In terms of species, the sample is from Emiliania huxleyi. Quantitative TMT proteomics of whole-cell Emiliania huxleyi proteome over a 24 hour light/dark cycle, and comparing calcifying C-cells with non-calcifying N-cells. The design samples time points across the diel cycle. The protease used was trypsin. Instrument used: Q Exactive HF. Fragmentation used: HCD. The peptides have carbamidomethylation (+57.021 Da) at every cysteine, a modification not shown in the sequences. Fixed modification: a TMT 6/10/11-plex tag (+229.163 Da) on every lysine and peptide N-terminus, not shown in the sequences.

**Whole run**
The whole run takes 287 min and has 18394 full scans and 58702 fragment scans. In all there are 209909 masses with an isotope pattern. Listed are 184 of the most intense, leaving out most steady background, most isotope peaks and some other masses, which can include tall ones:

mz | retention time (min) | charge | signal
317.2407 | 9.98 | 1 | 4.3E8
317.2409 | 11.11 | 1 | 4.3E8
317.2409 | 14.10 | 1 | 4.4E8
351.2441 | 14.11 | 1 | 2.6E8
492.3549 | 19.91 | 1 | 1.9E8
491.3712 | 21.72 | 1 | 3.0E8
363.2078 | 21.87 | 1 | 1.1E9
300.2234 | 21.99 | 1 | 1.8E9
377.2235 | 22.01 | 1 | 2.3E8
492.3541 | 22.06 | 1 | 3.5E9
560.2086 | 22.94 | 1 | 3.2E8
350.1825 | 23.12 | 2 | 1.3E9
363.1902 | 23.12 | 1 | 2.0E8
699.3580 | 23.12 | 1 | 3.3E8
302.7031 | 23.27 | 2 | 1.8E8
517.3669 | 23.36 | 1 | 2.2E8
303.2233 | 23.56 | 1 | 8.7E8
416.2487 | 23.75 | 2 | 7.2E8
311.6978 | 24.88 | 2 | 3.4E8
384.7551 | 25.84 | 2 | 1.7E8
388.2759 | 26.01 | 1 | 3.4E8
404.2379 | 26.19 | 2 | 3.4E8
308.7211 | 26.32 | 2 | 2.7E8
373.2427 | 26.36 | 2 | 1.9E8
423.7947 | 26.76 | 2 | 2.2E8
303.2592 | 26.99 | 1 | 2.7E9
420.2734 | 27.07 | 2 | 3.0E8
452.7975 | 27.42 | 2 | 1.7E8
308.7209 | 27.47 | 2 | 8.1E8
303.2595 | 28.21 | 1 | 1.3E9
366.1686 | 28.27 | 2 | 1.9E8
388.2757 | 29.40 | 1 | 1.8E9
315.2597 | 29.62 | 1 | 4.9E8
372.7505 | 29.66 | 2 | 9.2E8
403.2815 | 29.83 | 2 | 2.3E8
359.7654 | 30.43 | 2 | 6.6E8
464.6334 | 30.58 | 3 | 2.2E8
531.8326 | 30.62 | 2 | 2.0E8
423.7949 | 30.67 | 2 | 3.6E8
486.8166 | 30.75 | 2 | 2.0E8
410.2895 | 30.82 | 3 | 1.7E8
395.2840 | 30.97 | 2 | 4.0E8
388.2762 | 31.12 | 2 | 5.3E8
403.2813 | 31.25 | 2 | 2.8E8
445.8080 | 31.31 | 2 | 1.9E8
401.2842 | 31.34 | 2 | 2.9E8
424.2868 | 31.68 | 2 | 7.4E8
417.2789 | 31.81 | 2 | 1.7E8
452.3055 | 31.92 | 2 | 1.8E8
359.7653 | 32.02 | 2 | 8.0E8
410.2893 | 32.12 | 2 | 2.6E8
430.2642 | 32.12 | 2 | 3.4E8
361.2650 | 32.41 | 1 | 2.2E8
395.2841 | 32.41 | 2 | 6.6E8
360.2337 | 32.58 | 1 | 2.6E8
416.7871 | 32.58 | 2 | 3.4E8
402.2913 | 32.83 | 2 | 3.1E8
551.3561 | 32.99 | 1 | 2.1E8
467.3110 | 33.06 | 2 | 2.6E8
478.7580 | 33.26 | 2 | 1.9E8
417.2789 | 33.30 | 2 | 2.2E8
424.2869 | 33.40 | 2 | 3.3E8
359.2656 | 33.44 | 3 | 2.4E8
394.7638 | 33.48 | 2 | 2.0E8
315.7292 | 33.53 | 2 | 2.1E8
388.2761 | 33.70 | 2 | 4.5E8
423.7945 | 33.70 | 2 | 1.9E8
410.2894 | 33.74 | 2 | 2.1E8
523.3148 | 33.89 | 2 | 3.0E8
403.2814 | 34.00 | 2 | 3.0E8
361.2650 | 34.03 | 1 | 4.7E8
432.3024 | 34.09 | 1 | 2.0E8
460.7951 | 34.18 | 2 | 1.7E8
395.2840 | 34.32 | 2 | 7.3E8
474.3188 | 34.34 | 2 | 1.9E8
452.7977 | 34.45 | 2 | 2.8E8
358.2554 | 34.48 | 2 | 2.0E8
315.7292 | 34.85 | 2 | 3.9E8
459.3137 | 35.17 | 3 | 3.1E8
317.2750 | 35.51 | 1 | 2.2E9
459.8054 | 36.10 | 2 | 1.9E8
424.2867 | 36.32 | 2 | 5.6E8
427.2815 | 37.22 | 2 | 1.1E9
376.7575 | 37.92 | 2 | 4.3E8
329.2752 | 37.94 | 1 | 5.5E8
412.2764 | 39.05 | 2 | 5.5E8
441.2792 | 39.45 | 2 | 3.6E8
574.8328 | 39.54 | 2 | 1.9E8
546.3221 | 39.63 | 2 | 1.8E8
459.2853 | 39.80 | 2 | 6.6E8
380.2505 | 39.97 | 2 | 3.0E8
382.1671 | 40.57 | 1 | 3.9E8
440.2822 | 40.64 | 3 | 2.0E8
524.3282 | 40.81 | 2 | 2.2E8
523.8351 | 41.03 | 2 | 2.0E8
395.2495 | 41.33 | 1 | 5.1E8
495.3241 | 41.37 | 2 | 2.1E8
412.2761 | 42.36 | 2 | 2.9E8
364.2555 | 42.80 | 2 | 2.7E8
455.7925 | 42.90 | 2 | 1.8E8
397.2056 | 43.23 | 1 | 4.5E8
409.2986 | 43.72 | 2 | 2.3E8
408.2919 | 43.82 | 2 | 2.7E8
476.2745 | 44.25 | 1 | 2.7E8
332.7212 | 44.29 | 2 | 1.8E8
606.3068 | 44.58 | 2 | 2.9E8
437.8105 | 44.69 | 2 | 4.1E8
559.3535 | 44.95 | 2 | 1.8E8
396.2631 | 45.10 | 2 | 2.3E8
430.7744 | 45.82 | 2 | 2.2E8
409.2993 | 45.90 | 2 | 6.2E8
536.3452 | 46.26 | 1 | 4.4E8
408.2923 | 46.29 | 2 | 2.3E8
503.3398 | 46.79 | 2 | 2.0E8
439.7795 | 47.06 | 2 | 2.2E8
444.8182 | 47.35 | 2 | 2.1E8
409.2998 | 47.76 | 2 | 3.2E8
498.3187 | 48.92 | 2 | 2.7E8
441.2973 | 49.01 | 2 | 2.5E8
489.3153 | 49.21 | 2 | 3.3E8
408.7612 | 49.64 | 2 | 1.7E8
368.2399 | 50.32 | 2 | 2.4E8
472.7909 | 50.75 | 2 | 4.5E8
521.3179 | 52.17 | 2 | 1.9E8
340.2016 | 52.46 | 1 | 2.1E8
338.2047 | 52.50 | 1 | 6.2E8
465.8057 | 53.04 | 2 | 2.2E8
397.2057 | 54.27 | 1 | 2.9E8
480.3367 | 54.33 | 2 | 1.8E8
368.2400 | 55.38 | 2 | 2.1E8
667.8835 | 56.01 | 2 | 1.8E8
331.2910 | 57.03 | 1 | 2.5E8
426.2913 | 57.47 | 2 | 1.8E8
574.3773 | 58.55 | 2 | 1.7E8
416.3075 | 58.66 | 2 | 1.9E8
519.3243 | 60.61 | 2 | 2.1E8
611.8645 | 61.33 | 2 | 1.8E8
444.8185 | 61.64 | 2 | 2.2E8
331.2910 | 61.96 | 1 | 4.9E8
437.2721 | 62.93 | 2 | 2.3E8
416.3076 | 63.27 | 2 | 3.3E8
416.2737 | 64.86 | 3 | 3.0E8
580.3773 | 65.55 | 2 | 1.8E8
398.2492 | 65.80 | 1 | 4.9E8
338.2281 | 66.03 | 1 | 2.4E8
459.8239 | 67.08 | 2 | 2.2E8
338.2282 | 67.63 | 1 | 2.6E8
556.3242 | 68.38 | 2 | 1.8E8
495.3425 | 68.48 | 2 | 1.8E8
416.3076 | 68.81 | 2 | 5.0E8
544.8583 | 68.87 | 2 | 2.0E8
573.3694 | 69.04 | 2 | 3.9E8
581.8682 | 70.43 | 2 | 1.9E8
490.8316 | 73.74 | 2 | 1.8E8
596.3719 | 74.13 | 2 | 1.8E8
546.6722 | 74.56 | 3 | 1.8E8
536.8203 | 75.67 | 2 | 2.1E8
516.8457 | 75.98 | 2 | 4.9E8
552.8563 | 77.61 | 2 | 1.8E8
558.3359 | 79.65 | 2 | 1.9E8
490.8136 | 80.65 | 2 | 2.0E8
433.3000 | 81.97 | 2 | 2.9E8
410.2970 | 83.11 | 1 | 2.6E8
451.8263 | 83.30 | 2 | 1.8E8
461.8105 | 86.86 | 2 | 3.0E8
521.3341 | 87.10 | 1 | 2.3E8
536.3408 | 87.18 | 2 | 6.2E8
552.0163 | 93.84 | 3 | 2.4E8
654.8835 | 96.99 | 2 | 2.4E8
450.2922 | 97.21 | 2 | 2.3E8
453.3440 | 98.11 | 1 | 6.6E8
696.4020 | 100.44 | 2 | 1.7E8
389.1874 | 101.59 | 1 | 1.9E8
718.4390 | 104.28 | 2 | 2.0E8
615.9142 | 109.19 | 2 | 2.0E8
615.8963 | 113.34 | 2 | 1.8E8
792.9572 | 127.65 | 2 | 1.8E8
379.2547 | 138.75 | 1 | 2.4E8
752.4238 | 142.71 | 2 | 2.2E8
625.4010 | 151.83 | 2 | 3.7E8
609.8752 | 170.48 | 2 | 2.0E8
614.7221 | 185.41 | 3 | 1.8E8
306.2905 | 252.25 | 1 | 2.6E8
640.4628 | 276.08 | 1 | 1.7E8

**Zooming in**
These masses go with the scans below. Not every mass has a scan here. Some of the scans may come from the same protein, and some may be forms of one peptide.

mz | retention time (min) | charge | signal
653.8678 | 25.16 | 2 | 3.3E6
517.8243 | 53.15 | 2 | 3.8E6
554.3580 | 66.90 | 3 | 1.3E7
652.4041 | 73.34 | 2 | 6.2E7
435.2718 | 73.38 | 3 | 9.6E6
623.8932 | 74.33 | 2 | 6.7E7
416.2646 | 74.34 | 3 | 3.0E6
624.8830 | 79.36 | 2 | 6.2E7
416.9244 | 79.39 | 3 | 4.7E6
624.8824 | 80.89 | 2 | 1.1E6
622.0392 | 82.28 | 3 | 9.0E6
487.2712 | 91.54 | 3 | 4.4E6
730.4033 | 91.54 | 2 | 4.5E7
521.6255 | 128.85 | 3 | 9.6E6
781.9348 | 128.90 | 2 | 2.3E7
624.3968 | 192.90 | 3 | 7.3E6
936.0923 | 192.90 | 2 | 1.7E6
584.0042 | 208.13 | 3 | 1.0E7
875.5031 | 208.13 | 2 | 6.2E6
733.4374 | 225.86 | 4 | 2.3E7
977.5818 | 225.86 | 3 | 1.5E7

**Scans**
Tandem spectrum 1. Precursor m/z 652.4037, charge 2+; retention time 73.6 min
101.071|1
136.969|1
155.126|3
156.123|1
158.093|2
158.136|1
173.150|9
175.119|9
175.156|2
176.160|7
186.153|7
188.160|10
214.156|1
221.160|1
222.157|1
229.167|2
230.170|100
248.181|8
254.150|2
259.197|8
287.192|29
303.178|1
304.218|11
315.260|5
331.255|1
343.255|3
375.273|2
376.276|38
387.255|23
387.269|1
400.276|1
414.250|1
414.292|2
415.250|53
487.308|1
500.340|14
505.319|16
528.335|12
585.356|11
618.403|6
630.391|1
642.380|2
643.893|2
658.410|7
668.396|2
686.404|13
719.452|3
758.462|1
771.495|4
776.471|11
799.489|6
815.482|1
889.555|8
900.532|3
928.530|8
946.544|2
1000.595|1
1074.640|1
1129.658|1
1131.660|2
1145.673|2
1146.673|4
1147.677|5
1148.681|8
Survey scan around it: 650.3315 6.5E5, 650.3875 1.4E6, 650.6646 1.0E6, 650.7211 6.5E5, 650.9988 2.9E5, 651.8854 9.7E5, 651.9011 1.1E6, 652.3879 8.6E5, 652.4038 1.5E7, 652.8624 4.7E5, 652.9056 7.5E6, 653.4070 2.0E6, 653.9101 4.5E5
Ions assigned: intact tag (230.17), b2 (415.25), y1 (376.28), b1 (287.19), a2 (387.26), y2 (505.32), a3 (500.34), b5 (686.40), b3 (528.34), b4 (585.36), y5 (776.47), b7 (928.53), a1 (259.20), y6 (889.56), a5 (658.41), y3 (618.40), b6 (799.49), a6 (771.50), y4 (719.45), a7 (900.53), b5-H2O (668.40), precursor-NH3++ (643.89), y5-H2O (758.46), y2-H2O (487.31), immonium Q (101.07), y7-NH3 (1000.60)
Interpretation: GQIGTIEK - very high, 99%

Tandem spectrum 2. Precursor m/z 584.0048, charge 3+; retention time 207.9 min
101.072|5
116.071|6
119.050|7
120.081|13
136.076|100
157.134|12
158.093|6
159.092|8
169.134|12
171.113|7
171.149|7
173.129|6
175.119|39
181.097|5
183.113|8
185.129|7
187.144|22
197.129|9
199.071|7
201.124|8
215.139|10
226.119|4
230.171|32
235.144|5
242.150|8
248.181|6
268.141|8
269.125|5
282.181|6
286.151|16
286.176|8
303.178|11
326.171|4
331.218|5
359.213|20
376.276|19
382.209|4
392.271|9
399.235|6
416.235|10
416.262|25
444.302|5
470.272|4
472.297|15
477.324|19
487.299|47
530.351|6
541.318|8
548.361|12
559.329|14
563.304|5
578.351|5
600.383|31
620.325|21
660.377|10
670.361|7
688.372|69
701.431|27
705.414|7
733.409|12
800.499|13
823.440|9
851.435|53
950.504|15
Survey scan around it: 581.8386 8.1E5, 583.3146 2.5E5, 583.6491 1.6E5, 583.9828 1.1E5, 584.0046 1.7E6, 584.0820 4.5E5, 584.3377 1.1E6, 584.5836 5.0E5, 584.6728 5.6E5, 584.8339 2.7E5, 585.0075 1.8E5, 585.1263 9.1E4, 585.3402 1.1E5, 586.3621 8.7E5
Ions assigned: immonium Y (136.08), b4 (688.37), b5 (851.44), y4 (487.30), y1 (175.12), intact tag (230.17), y5 (600.38), y6 (701.43), y3 (416.26), int. TL-CO (187.14), b1 (359.21), y2-NH3 (286.15), b6 (950.50), b2 (472.30), b3 (559.33), y7 (800.50), int. LA-CO (157.13), y2 (303.18), a4 (660.38), int. TL (215.14), a5 (823.44), int. TL-H2O (197.13), int. IS (201.12), int. LQ (242.15), b3-H2O (541.32), int. IS-H2O (183.11), int. TLA (286.18), int. LA (185.13), b4-H2O (670.36), y1-NH3 (158.09), y3-NH3 (399.24), int. IS-CO (173.13), immonium Q (101.07), a2 (444.30), a1 (331.22), y4-NH3 (470.27)
Interpretation: EISEYVVTLALQR - very high, 99%

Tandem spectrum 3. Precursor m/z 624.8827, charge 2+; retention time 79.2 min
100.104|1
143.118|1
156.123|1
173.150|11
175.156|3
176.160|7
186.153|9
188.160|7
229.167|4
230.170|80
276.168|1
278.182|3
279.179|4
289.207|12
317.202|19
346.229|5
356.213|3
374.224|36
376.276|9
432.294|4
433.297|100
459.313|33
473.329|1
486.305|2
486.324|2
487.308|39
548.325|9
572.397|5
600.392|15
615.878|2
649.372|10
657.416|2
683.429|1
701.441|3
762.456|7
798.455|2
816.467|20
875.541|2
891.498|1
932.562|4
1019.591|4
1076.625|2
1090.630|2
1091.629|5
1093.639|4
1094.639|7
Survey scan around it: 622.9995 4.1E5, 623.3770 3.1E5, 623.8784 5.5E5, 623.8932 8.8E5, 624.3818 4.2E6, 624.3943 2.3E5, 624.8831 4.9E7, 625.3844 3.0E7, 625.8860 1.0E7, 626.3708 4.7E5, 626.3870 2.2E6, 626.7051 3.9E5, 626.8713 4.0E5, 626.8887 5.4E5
Ions assigned: y2 (433.30), intact tag (230.17), b3 (487.31), b2 (374.22), a3 (459.31), b6 (816.47), b1 (317.20), b4 (600.39), a1 (289.21), y4 (649.37), y3 (548.33), y1 (376.28), y5 (762.46), a4 (572.40), a2 (346.23), y7 (932.56), b5 (701.44), b2-H2O (356.21), b6-H2O (798.46), precursor-H2O++ (615.88), y6 (875.54), b5-H2O (683.43)
Interpretation: SGILTDGK - very high, 99%

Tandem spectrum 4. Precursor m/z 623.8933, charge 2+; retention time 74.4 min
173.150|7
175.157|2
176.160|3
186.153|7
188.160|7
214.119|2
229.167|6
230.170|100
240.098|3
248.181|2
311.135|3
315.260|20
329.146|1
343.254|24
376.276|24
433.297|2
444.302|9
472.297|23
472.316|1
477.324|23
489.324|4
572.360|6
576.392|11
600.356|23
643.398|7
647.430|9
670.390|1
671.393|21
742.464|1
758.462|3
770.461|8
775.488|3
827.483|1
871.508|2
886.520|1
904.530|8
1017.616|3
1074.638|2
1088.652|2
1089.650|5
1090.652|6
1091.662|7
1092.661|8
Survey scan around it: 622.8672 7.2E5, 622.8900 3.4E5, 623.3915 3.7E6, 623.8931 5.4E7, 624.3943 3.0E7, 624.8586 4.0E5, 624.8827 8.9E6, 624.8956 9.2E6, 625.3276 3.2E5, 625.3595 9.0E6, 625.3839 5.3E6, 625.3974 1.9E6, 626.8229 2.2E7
Ions assigned: intact tag (230.17), y1 (376.28), b1 (343.25), b3 (600.36), b2 (472.30), y2 (477.32), b4 (671.39), a1 (315.26), y3 (576.39), y4 (647.43), a2 (444.30), b5 (770.46), y6 (904.53), a4 (643.40), a3 (572.36), y5 (775.49), int. EQA-H2O (311.14), y5-NH3 (758.46), b6 (871.51), a5 (742.46), y6-H2O (886.52), int. EQA (329.15)
Interpretation: LEQAVTK - very high, 99%

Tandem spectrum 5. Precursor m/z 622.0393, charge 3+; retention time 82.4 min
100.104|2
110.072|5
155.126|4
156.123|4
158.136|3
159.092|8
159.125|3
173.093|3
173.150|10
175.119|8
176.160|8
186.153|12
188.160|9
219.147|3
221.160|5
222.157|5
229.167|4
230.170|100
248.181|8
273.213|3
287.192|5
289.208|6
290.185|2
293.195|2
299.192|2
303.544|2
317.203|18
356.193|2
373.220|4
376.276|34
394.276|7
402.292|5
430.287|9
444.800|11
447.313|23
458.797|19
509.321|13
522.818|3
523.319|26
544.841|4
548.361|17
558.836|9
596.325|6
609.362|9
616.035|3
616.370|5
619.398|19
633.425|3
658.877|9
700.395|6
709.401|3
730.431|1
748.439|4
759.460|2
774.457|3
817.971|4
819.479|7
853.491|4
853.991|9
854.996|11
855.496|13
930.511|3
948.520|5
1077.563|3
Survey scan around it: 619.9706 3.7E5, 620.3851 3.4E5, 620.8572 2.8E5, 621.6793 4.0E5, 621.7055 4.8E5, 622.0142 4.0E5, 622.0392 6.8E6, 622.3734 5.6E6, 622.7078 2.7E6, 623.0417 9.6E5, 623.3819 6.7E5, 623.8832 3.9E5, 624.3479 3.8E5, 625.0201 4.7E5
Ions assigned: intact tag (230.17), y1 (376.28), b5++ (523.32), y2 (447.31), b4++ (458.80), y4 (619.40), b1 (317.20), y3 (548.36), b6++ (558.84), b2 (430.29), b8++ (658.88), b3++ (394.28), y6 (819.48), a1 (289.21), b9-H2O++ (700.40), y7 (948.52), a2 (402.29), precursor-H2O+++ isotope (616.37), y5 (748.44), precursor-H2O+++ (616.04), y8 (1077.56), b9++ (709.40), y10++ (774.46), y7-H2O (930.51), int. AT (173.09), y5-H2O (730.43)
Interpretation: SLKEEAEATAK - very high, 99%

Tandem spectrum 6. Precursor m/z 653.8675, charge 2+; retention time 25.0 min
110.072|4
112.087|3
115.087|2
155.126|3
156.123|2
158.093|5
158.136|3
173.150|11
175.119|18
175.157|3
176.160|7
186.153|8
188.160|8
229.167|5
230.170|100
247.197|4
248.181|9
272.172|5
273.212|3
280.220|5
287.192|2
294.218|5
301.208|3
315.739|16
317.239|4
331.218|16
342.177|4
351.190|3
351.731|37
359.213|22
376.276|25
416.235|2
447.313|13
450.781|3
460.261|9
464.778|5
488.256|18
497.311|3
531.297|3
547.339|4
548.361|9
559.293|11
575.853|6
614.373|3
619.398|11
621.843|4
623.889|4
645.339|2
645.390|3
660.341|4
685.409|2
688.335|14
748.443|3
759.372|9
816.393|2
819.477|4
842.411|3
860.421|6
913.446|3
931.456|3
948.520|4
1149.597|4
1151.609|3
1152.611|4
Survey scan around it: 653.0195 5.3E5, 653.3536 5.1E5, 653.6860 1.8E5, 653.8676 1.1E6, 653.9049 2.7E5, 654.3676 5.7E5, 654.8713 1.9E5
Relative to scan 5, this peptide measures about 557.38 Da lighter. The peaks in common include scan 5's y1, y2, y3, y4, y5, y6 and y7.
Ions assigned: intact tag (230.17), y1 (376.28), b1 (359.21), b2 (488.26), a1 (331.22), b4 (688.34), y2 (447.31), b3 (559.29), y4 (619.40), b5 (759.37), a2 (460.26), y3 (548.36), b6 (860.42), a4 (660.34), y6 (819.48), y7 (948.52), y5 (748.44), b6-H2O (842.41), b7 (931.46), a3 (531.30), b7-H2O (913.45)
Interpretation: EEAEATAK - very high, 99%

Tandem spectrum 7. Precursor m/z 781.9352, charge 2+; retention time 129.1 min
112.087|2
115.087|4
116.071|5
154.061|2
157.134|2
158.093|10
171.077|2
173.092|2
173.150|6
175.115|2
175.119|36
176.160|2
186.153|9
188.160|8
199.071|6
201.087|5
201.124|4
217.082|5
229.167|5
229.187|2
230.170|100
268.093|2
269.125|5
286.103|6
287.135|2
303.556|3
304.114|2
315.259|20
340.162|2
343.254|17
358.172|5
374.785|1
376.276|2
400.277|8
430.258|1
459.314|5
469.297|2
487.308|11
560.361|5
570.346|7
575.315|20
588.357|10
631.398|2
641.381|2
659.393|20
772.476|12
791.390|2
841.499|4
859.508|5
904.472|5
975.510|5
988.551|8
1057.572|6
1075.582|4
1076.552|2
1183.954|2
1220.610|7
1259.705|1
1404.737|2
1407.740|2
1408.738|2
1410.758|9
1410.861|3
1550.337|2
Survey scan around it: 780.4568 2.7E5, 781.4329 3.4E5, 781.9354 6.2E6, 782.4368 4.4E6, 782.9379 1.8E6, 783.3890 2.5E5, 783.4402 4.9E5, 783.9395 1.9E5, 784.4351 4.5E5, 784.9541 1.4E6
Ions assigned: intact tag (230.17), y1 (175.12), y5 (575.32), a1 (315.26), b5 (659.39), b1 (343.25), b6 (772.48), b3 (487.31), y1-NH3 (158.09), b4 (588.36), b2 (400.28), b8 (988.55), b4-H2O (570.35), y12 (1220.61), int. SES-H2O (286.10), b9-H2O (1057.57), int. SE-H2O (199.07), b7 (859.51), int. SE (217.08), int. AE (201.09), y3-NH3 (358.17), a3 (459.31), a4 (560.36), y9 (975.51), y8 (904.47), b9 (1075.58), b7-H2O (841.50), int. LS (201.12), y7 (791.39), int. TA (173.09), y2-NH3 (287.14), a5 (631.40), immonium R-NH3 (112.09), y10 (1076.55), int. SES (304.11), b5-H2O (641.38), b3-H2O (469.30), b11 (1259.71)
Interpretation: LGSTALSESLAER - very high, 99%

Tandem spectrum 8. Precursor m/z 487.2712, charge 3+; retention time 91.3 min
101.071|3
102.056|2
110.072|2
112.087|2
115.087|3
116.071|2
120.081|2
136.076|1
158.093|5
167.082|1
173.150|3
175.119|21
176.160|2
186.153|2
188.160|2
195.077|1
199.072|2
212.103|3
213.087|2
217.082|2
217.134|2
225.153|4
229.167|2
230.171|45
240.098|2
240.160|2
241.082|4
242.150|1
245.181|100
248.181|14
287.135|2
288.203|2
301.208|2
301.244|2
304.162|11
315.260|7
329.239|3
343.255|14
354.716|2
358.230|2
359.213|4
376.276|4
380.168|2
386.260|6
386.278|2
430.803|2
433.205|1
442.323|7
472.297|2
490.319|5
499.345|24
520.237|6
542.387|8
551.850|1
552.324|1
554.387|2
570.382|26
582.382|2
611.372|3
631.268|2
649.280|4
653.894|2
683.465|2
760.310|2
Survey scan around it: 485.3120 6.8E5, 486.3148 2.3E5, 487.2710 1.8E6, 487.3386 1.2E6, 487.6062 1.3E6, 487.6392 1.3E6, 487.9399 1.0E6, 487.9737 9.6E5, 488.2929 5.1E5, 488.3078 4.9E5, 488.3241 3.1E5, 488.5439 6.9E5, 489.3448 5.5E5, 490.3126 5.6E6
Ions assigned: intact tag (230.17), b4 (570.38), b3 (499.35), y1 (175.12), b1 (343.26), y2 (304.16), a4 (542.39), a1 (315.26), b2 (442.32), y4 (520.24), y1-NH3 (158.09), y5 (649.28), immonium Q (101.07), immonium E (102.06), y6-H2O++ (380.17), b5 (683.47), y5-H2O (631.27), immonium R-NH3 (112.09), y6-NH3 (760.31), y2-NH3 (287.14), y3 (433.21), int. GAI (242.15)
Interpretation: IVGAIQESEER - very high, 99%

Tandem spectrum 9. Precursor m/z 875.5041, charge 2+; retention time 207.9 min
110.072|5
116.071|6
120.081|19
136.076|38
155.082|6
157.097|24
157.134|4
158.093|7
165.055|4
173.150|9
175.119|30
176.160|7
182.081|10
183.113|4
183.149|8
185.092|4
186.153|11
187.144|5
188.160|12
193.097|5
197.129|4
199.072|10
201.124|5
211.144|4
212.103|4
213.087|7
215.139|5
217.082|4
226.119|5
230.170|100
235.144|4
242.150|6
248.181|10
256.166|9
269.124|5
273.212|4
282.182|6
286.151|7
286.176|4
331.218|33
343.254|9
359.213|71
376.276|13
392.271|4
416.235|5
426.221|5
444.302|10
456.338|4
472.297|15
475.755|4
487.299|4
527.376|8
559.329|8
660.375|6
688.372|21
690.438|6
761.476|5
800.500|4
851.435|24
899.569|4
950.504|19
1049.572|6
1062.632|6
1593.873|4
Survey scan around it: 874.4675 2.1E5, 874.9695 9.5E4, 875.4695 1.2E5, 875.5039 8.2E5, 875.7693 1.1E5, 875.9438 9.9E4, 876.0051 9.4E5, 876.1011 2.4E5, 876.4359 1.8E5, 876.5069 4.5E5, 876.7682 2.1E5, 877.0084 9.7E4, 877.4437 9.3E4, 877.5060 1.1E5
Same neutral mass as scan 2, in a different charge state and at about the same time. Shared peaks include that scan's b2, b3, b4, b5, b6, y1, y4 and y7.
Ions assigned: intact tag (230.17), b1 (359.21), immonium Y (136.08), a1 (331.22), y1 (175.12), b5 (851.44), b4 (688.37), b6 (950.50), b2 (472.30), int. SE-H2O (199.07), a2 (444.30), b3 (559.33), y2-NH3 (286.15), y1-NH3 (158.09), y9 (1062.63), b7 (1049.57), int. LQ (242.15), a4 (660.38), int. TL (215.14), int. TL-CO (187.14), int. IS (201.12), y4 (487.30), int. SE (217.08), y7 (800.50), y8 (899.57), int. IS-H2O (183.11), int. TLA (286.18), int. TL-H2O (197.13)
Interpretation: EISEYVVTLALQR - very high, 99%

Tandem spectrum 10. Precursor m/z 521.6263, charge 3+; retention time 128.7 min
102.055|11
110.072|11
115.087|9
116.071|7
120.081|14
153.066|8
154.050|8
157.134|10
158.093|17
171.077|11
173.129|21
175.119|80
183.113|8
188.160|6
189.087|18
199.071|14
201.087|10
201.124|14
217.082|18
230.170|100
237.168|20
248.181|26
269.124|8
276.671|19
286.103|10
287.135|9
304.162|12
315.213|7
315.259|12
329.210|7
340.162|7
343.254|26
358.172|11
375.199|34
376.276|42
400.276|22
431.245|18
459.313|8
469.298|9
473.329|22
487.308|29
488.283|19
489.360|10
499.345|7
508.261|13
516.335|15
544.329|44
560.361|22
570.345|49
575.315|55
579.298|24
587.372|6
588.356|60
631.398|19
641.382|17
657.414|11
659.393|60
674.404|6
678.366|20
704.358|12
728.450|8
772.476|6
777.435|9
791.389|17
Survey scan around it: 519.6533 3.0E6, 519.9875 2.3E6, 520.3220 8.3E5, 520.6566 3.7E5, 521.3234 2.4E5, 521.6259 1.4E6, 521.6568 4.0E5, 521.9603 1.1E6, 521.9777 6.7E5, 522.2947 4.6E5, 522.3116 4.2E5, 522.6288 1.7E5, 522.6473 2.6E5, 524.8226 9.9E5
The same neutral mass as scan 7, at another charge and at about the same time. Recurring here: scan 7's b2, b3, b4, b5, b6, y1, y5 and y7.
Ions assigned: intact tag (230.17), y1 (175.12), b4 (588.36), b5 (659.39), y5 (575.32), b4-H2O (570.35), y3 (375.20), b3 (487.31), b1 (343.25), b2 (400.28), a4 (560.36), int. LS-CO (173.13), y4 (488.28), a5 (631.40), int. SE (217.08), int. ST (189.09), y1-NH3 (158.09), y7 (791.39), b5-H2O (641.38), int. SE-H2O (199.07), int. LS (201.12), y2 (304.16), y6 (704.36), a1 (315.26), int. ST-H2O (171.08), immonium E (102.06), y3-NH3 (358.17), int. AE (201.09), b3-H2O (469.30), y2-NH3 (287.14), a3 (459.31), int. LS-H2O (183.11), b6 (772.48)
Interpretation: LGSTALSESLAER - very high, 99%

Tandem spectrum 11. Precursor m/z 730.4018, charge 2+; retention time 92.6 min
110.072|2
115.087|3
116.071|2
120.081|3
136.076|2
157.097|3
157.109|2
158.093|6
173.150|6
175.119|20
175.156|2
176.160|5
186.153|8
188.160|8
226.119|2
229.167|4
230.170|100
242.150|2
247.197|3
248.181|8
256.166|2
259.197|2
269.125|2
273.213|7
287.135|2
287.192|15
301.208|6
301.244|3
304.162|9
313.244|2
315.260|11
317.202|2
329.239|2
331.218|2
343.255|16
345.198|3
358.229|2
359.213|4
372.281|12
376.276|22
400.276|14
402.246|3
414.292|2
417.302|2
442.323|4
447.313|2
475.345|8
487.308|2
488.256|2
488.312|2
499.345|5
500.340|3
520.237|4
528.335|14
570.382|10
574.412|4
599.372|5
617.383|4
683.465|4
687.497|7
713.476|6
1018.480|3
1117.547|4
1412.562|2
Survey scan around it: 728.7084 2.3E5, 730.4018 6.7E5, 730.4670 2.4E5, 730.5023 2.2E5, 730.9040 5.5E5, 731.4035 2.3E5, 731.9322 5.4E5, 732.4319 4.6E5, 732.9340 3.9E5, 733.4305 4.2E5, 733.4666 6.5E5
The same neutral mass as scan 8, at another charge. The peaks in common include scan 8's b1, b2, b3, b4, b5, y1, y2 and y4.
Ions assigned: intact tag (230.17), y1 (175.12), b1 (343.26), a1 (315.26), b4 (570.38), y2 (304.16), y1-NH3 (158.09), b3 (499.35), b5 (683.47), b2 (442.32), y4 (520.24), y10 (1117.55), y9 (1018.48), y2-NH3 (287.14), int. GAI (242.15), y1-H2O (157.11)
Interpretation: IVGAIQESEER - very high, 99%

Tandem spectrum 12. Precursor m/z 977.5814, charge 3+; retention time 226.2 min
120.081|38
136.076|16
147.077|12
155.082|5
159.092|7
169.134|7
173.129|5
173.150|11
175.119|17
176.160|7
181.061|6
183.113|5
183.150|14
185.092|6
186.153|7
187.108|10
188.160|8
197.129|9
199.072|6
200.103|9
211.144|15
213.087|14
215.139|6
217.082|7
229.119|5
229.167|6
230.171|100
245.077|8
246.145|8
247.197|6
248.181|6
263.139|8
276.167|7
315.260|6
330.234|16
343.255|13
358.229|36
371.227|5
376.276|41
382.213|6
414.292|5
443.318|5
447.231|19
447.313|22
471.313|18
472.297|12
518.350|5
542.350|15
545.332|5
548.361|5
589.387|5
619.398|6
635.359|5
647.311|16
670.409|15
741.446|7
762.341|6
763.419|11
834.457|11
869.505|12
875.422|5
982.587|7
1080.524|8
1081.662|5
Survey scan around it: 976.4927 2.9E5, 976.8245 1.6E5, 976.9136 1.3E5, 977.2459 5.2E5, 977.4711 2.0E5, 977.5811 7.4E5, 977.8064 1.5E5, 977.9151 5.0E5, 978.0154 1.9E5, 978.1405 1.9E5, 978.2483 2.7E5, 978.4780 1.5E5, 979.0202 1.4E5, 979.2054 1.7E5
Ions assigned: intact tag (230.17), y1 (376.28), b1 (358.23), y2 (447.31), b2 (471.31), a1 (330.23), b3 (542.35), b4 (670.41), b6 (869.51), b7 (982.59), b5 (741.45), y4 (619.40), b8 (1081.66), y3 (548.36), a2 (443.32)
Interpretation: QLAQAQLVITSLKEEAEATAK isolated at M+1 - very high, 99%

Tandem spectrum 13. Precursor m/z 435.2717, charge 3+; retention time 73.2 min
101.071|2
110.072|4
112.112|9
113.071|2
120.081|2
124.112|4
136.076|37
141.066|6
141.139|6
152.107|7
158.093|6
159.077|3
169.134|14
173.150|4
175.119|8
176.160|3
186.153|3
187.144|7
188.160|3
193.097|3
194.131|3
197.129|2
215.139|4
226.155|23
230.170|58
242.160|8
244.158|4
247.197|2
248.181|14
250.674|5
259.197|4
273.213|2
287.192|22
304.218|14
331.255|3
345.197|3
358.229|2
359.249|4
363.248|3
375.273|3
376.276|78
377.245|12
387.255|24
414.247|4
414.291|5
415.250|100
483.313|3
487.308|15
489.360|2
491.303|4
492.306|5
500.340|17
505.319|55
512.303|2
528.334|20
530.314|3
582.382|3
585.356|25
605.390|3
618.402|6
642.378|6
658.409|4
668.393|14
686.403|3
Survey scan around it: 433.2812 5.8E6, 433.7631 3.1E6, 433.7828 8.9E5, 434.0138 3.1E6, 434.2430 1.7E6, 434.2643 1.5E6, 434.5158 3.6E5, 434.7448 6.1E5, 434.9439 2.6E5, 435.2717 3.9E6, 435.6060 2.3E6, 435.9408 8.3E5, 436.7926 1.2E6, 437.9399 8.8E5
The same neutral mass as scan 1, in a different charge state and at about the same time. The peaks in common include that scan's b1, b2, b3, b4, b5, y1, y2 and y3.
Ions assigned: b2 (415.25), y1 (376.28), intact tag (230.17), y2 (505.32), b4 (585.36), a2 (387.26), b1 (287.19), b3 (528.33), a3 (500.34), y2-H2O (487.31), b5-H2O (668.39), int. TI-CO (187.14), y3 (618.40), int. GT-H2O (141.07), a5 (658.41), int. TI (215.14), y1-NH3 (359.25), y2-H2O++ (244.16), a1 (259.20), b5 (686.40), int. GT (159.08), int. TI-H2O (197.13), immonium Q (101.07)
Interpretation: GQIGTIEK - very high, 99%

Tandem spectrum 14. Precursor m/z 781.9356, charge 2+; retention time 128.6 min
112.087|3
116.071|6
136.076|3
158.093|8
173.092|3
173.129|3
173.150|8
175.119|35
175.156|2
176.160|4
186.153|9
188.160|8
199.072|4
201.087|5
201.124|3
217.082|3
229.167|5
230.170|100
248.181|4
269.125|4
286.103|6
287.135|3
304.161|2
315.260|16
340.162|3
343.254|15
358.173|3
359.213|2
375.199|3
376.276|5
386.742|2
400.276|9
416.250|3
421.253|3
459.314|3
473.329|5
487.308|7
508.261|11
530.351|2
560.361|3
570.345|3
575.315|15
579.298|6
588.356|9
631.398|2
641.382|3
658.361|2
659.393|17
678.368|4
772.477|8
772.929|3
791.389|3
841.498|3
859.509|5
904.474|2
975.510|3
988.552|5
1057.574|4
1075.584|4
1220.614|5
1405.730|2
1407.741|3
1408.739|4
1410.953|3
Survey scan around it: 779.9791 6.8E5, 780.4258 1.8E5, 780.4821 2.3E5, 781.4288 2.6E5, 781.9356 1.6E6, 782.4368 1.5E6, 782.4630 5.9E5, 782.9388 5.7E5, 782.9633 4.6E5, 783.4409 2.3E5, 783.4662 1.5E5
The same neutral mass as scan 10, in a different charge state and at about the same time. The peaks in common include scan 10's b4, b5, b6, y1, y2, y3, y5 and y7.
Ions assigned: intact tag (230.17), y1 (175.12), b5 (659.39), a1 (315.26), b1 (343.25), y5 (575.32), b2 (400.28), b4 (588.36), b6 (772.48), y1-NH3 (158.09), b3 (487.31), b7 (859.51), y12 (1220.61), b8 (988.55), int. AE (201.09), b9-H2O (1057.57), int. SE-H2O (199.07), b9 (1075.58), b4-H2O (570.35), y9 (975.51), a3 (459.31), precursor-H2O++ (772.93), y3 (375.20), int. LS-CO (173.13), int. SE (217.08), y3-NH3 (358.17), y7 (791.39), int. LS (201.12), y2-NH3 (287.14), int. TA (173.09), b7-H2O (841.50), b5-H2O (641.38), a4 (560.36), immonium R-NH3 (112.09), a5 (631.40), y2 (304.16), y8 (904.47)
Interpretation: LGSTALSESLAER - very high, 99%

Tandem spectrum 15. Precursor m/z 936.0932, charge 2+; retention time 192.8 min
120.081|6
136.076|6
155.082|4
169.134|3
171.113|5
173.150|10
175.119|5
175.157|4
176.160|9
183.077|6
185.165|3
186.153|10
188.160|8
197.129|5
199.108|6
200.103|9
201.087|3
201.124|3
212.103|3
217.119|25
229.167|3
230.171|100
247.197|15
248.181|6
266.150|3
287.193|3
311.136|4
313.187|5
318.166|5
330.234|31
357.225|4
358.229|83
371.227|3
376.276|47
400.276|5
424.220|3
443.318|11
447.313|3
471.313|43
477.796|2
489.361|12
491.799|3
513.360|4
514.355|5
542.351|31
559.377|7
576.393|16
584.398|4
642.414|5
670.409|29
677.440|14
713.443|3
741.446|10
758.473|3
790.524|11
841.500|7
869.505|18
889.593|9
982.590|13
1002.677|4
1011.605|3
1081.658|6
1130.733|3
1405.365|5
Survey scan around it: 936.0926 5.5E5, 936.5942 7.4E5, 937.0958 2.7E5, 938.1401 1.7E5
Ions assigned: intact tag (230.17), b1 (358.23), y1 (376.28), b2 (471.31), b3 (542.35), a1 (330.23), b4 (670.41), b6 (869.51), y3 (576.39), y4 (677.44), b7 (982.59), y2 (489.36), y5 (790.52), a2 (443.32), b5 (741.45), int. AQ (200.10), y6 (889.59), b8 (1081.66), a4 (642.41), a3 (514.36), int. LAQ (313.19), y7 (1002.68), int. SL (201.12), y8 (1130.73)
Interpretation: QLAQAQLVITSLK - very high, 99%

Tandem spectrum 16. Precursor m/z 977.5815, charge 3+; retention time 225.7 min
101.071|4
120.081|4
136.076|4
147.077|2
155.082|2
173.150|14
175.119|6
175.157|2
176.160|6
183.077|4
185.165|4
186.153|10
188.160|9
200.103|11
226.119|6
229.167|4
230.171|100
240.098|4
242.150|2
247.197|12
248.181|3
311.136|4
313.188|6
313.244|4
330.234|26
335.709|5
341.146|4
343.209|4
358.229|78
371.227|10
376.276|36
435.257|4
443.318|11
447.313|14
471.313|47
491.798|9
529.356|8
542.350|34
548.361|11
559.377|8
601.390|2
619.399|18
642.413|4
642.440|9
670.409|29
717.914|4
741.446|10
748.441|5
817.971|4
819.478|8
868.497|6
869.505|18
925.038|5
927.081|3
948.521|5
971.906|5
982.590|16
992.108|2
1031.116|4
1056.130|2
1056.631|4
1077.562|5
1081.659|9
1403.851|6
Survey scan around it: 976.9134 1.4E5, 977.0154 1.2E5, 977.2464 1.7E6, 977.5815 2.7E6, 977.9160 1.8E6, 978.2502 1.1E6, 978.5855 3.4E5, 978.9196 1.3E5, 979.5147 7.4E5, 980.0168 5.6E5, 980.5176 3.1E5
Ions assigned: intact tag (230.17), b1 (358.23), b2 (471.31), y1 (376.28), b3 (542.35), b4 (670.41), a1 (330.23), y4 (619.40), b6 (869.51), b7 (982.59), y2 (447.31), int. AQ (200.10), a2 (443.32), y3 (548.36), b5 (741.45), b8 (1081.66), y6 (819.48), int. LAQ (313.19), y12++ (868.50), y13++ (925.04), y7 (948.52), y8 (1077.56), y5 (748.44), a4 (642.41), y11++ (817.97), immonium Q (101.07), y15++ (1031.12), y9++ (717.91), b15++ isotope (1056.63), b13++ (927.08), b15++ (1056.13), y4-H2O (601.39), int. QL (242.15)
Interpretation: QLAQAQLVITSLKEEAEATAK isolated at M+1 - very high, 99%

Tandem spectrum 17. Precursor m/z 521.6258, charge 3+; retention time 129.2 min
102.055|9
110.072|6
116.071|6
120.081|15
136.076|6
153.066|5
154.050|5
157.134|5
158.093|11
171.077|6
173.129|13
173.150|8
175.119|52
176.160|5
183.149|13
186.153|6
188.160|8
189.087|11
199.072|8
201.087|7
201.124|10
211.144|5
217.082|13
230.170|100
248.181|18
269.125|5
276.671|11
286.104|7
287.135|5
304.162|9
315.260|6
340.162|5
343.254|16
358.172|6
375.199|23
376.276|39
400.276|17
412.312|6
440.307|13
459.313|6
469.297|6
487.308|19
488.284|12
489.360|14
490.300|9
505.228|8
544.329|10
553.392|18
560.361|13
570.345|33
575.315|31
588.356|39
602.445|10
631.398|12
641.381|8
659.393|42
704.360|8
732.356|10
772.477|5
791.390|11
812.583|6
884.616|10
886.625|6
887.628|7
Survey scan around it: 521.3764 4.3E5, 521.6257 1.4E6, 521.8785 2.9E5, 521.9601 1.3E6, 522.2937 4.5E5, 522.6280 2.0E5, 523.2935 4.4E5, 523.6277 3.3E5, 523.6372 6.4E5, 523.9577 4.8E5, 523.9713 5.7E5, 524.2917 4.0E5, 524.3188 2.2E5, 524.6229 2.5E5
The same neutral mass as scan 7, at another charge and at about the same time. Shared peaks include scan 7's b2, b3, b4, b5, b6, y1, y5 and y7.
Ions assigned: intact tag (230.17), y1 (175.12), b5 (659.39), b4 (588.36), b4-H2O (570.35), y5 (575.32), y3 (375.20), b3 (487.31), b2 (400.28), b1 (343.25), int. SE (217.08), int. LS-CO (173.13), a4 (560.36), a5 (631.40), y4 (488.28), y7 (791.39), int. ST (189.09), y1-NH3 (158.09), int. LS (201.12), immonium E (102.06), y2 (304.16), y6 (704.36), int. SE-H2O (199.07), b5-H2O (641.38), int. AE (201.09), a1 (315.26), y3-NH3 (358.17), int. ST-H2O (171.08), b3-H2O (469.30), a3 (459.31), y2-NH3 (287.14), b6 (772.48)
Interpretation: LGSTALSESLAER - very high, 99%

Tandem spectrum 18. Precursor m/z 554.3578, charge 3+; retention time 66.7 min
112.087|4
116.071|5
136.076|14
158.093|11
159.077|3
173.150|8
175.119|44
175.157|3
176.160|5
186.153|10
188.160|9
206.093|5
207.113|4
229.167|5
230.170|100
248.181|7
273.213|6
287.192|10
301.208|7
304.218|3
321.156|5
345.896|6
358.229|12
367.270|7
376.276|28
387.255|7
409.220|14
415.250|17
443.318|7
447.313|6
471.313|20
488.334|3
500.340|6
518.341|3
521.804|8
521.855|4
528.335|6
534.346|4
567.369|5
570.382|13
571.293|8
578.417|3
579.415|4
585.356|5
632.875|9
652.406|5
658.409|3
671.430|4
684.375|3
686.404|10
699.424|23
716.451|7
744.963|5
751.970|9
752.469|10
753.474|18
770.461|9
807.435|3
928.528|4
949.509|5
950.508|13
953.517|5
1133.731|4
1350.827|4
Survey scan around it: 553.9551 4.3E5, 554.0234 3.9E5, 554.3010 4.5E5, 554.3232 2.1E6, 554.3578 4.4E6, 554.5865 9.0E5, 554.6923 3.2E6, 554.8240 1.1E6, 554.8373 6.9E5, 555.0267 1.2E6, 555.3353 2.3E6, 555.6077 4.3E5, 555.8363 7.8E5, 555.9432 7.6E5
Against scan 13, the neutral mass is about 357.26 Da heavier. The peaks in common include scan 13's b1, b2, b3, b4, b5 and y1.
Ions assigned: intact tag (230.17), y1 (376.28), b2 (415.25), b1 (287.19), b5 (686.40), a2 (387.26), y2++ (367.27), a3 (500.34), b3 (528.34), y6++ (567.37), b4 (585.36), y6 (1133.73), b7 (928.53), y4++ (488.33), a5 (658.41)
Interpretation: GQIGTIEKK - very high, 99%

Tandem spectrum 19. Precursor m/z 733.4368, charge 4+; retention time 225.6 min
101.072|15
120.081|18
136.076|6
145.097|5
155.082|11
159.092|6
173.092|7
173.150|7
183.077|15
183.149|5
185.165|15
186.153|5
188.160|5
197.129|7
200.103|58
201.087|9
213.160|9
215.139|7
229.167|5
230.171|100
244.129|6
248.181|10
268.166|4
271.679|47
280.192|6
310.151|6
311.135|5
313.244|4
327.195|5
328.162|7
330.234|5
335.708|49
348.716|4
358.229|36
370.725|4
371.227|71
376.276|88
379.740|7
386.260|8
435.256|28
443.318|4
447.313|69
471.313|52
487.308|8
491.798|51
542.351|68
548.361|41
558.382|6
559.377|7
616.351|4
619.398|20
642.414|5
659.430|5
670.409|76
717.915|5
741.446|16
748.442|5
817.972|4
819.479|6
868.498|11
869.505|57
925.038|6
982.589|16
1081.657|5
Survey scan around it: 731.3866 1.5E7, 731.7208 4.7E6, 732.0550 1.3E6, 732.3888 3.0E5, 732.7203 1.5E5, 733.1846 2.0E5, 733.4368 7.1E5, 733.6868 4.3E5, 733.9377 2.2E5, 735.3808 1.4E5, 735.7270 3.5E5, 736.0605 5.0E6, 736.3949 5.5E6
Ions assigned: intact tag (230.17), y1 (376.28), b4 (670.41), y2 (447.31), b3 (542.35), int. AQ (200.10), b6 (869.51), b2 (471.31), y3 (548.36), b1 (358.23), y4 (619.40), b7 (982.59), b5 (741.45), immonium Q (101.07), int. EA-H2O (183.08), int. LV-CO (185.17), int. AT-H2O (155.08), y12++ (868.50), int. EA (201.09), int. LV (213.16), int. KE (487.31), int. AT (173.09), int. IT (215.14), int. IT-H2O (197.13), int. QAQ (328.16), int. SLK (558.38), int. ATA (244.13), y13++ (925.04), y6 (819.48), int. TSLK (659.43), int. AT-CO (145.10), y5 (748.44), y9++ (717.92), a1 (330.23), b8 (1081.66), a4 (642.41), a2 (443.32), y11++ (817.97), int. KEE (616.35)
Interpretation: QLAQAQLVITSLKEEAEATAK isolated at M+1 - very high, 99%

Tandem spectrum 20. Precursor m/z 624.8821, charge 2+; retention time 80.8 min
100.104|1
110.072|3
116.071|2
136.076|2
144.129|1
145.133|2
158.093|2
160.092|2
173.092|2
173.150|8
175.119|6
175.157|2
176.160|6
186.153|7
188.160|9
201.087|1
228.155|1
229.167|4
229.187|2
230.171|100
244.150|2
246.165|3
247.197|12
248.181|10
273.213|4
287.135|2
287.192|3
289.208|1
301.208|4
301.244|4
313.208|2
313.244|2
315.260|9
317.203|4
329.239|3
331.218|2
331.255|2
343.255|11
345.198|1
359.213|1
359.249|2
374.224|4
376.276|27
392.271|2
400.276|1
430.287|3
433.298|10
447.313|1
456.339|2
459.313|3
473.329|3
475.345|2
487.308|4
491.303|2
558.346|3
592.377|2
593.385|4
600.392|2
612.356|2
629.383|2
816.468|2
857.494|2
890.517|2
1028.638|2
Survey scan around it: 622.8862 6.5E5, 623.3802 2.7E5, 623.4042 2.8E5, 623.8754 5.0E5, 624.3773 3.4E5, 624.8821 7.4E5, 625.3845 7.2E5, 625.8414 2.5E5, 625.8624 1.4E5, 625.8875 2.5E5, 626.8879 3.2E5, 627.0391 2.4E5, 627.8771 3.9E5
The same precursor as scan 3, but 2 min later. The peaks in common include that scan's b1, b2, b3, b4, b6, y1 and y2.
Ions assigned: intact tag (230.17), y1 (376.28), y2 (433.30), b3 (487.31), b2 (374.22), b1 (317.20), a3 (459.31), y1-NH3 (359.25), b6 (816.47), b4 (600.39), a1 (289.21)
Interpretation: SGILTDGK - very high, 98%

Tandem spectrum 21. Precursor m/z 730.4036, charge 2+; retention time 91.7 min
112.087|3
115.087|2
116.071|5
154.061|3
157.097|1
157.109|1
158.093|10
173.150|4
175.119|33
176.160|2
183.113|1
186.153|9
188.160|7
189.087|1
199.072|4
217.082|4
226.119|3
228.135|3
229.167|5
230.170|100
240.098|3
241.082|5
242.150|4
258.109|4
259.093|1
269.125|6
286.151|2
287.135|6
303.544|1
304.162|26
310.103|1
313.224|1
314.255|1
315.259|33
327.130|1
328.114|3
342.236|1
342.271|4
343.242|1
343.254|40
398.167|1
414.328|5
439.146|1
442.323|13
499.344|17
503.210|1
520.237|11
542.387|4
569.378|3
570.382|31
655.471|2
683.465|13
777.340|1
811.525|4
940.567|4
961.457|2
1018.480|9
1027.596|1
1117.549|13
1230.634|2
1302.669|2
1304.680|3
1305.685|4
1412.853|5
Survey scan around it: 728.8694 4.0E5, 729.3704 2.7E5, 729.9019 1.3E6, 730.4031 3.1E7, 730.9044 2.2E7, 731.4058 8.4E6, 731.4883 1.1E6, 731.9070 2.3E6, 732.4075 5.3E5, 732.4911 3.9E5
The same neutral mass as scan 8, at another charge and at about the same time. Recurring here: that scan's b1, b2, b3, b4, b5, y1, y2 and y4.
Ions assigned: intact tag (230.17), b1 (343.25), a1 (315.26), y1 (175.12), b4 (570.38), y2 (304.16), b3 (499.34), b5 (683.47), y10 (1117.55), b2 (442.32), y4 (520.24), y1-NH3 (158.09), y9 (1018.48), y2-NH3 (287.14), int. EE-H2O (241.08), a2 (414.33), b6 (811.53), a4 (542.39), b7 (940.57), int. IQ (242.15), int. ES (217.08), int. QE (258.11), int. ES-H2O (199.07), int. QE-H2O (240.10), immonium R-NH3 (112.09), int. VGA (228.14), y8 (961.46), a5 (655.47), y2-H2O (286.15), b8 (1027.60), int. VG (157.10), int. EE (259.09), y4-NH3 (503.21), y1-H2O (157.11), int. ES-CO (189.09), y6 (777.34)
Interpretation: IVGAIQESEER - very high, 99%

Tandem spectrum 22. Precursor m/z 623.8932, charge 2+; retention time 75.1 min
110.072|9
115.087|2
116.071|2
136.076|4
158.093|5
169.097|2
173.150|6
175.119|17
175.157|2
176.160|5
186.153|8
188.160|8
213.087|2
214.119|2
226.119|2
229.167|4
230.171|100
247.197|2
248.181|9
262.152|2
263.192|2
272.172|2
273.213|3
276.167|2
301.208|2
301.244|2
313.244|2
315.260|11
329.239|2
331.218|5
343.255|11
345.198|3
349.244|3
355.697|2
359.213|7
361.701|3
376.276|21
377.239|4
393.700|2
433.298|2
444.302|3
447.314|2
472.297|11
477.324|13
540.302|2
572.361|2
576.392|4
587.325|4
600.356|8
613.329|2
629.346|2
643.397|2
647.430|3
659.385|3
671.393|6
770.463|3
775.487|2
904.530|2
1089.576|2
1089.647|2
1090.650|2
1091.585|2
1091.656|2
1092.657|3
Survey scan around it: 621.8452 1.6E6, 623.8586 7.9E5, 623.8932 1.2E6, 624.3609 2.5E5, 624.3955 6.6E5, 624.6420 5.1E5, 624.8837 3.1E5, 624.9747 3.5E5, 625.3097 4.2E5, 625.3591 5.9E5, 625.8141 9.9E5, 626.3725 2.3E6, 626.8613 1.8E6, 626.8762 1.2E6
Same precursor as scan 4. Shared peaks include scan 4's b4, b5, y1, y2, y3, y4, y5 and y6.
Ions assigned: intact tag (230.17), y1 (376.28), y2 (477.32), b2 (472.30), b1 (343.26), a1 (315.26), b3 (600.36), b4 (671.39), y3 (576.39), y4 (647.43), a2 (444.30), b5 (770.46), y6 (904.53), y5 (775.49), a3 (572.36), a4 (643.40)
Interpretation: LEQAVTK - very high, 99%

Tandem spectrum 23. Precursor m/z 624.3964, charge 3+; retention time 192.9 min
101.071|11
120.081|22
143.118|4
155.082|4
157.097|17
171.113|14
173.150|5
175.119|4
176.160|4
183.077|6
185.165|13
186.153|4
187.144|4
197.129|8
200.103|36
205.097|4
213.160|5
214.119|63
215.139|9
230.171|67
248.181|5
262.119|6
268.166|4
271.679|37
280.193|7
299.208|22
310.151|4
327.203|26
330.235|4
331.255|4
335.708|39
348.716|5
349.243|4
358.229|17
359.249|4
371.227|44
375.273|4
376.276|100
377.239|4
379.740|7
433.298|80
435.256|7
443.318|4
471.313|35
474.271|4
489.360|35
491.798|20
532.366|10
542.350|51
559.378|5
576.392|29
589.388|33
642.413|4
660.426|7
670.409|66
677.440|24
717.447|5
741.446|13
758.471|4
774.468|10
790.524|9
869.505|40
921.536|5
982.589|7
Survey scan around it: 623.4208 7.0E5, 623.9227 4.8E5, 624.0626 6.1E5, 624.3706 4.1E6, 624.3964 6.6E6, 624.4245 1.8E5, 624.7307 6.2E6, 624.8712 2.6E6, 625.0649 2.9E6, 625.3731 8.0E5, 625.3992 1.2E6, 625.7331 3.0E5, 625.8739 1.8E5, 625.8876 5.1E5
Same neutral mass as scan 15, at another charge and at about the same time. The peaks in common include that scan's b5, b6, b7, y1, y2, y3, y4 and y5.
Ions assigned: y1 (376.28), intact tag (230.17), b4 (670.41), b3 (542.35), b6 (869.51), b2 (471.31), y2 (489.36), y3 (576.39), y4 (677.44), b1 (358.23), b5 (741.45), immonium Q (101.07), y5 (790.52), b7 (982.59), a1 (330.24), a4 (642.41), a2 (443.32), y1-NH3 (359.25)
Interpretation: QLAQAQLVITSLK - very high, 99%

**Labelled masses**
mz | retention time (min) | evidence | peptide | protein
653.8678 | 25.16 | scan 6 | EEAEATAK | atpF
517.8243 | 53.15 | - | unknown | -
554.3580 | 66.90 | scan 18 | GQIGTIEKK | atpF
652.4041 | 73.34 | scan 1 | GQIGTIEK | atpF
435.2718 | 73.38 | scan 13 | GQIGTIEK | atpF
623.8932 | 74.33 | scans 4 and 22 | LEQAVTK | atpF
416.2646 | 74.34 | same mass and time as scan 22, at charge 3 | LEQAVTK | atpF
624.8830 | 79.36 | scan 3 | SGILTDGK | atpF
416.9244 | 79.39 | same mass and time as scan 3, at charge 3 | SGILTDGK | atpF
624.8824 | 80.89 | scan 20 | SGILTDGK | atpF
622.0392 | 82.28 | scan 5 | SLKEEAEATAK | atpF
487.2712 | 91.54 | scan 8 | IVGAIQESEER | atpF
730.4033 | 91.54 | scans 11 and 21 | IVGAIQESEER | atpF
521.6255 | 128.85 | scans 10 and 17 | LGSTALSESLAER | atpF
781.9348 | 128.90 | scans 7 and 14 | LGSTALSESLAER | atpF
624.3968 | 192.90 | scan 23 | QLAQAQLVITSLK | atpF
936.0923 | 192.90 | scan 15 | QLAQAQLVITSLK | atpF
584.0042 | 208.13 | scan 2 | EISEYVVTLALQR | atpF
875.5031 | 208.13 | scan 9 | EISEYVVTLALQR | atpF
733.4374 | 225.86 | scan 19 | QLAQAQLVITSLKEEAEATAK isolated at M+1 | atpF
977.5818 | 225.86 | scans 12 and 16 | QLAQAQLVITSLKEEAEATAK isolated at M+1 | atpF

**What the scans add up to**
- Scans 1, 2, 3, 4, 5, 6, 7, 8, 9, 10, 11, 12, 13, 14, 15, 16, 17, 18, 19, 20, 21, 22 and 23: 11 peptides of ATP synthase subunit b, chloroplastic (atpF, Q4G399). These scans cover residues 45-57, 61-78, 85-105, 109-116, 128-136 and 140-152 of its 179 residues.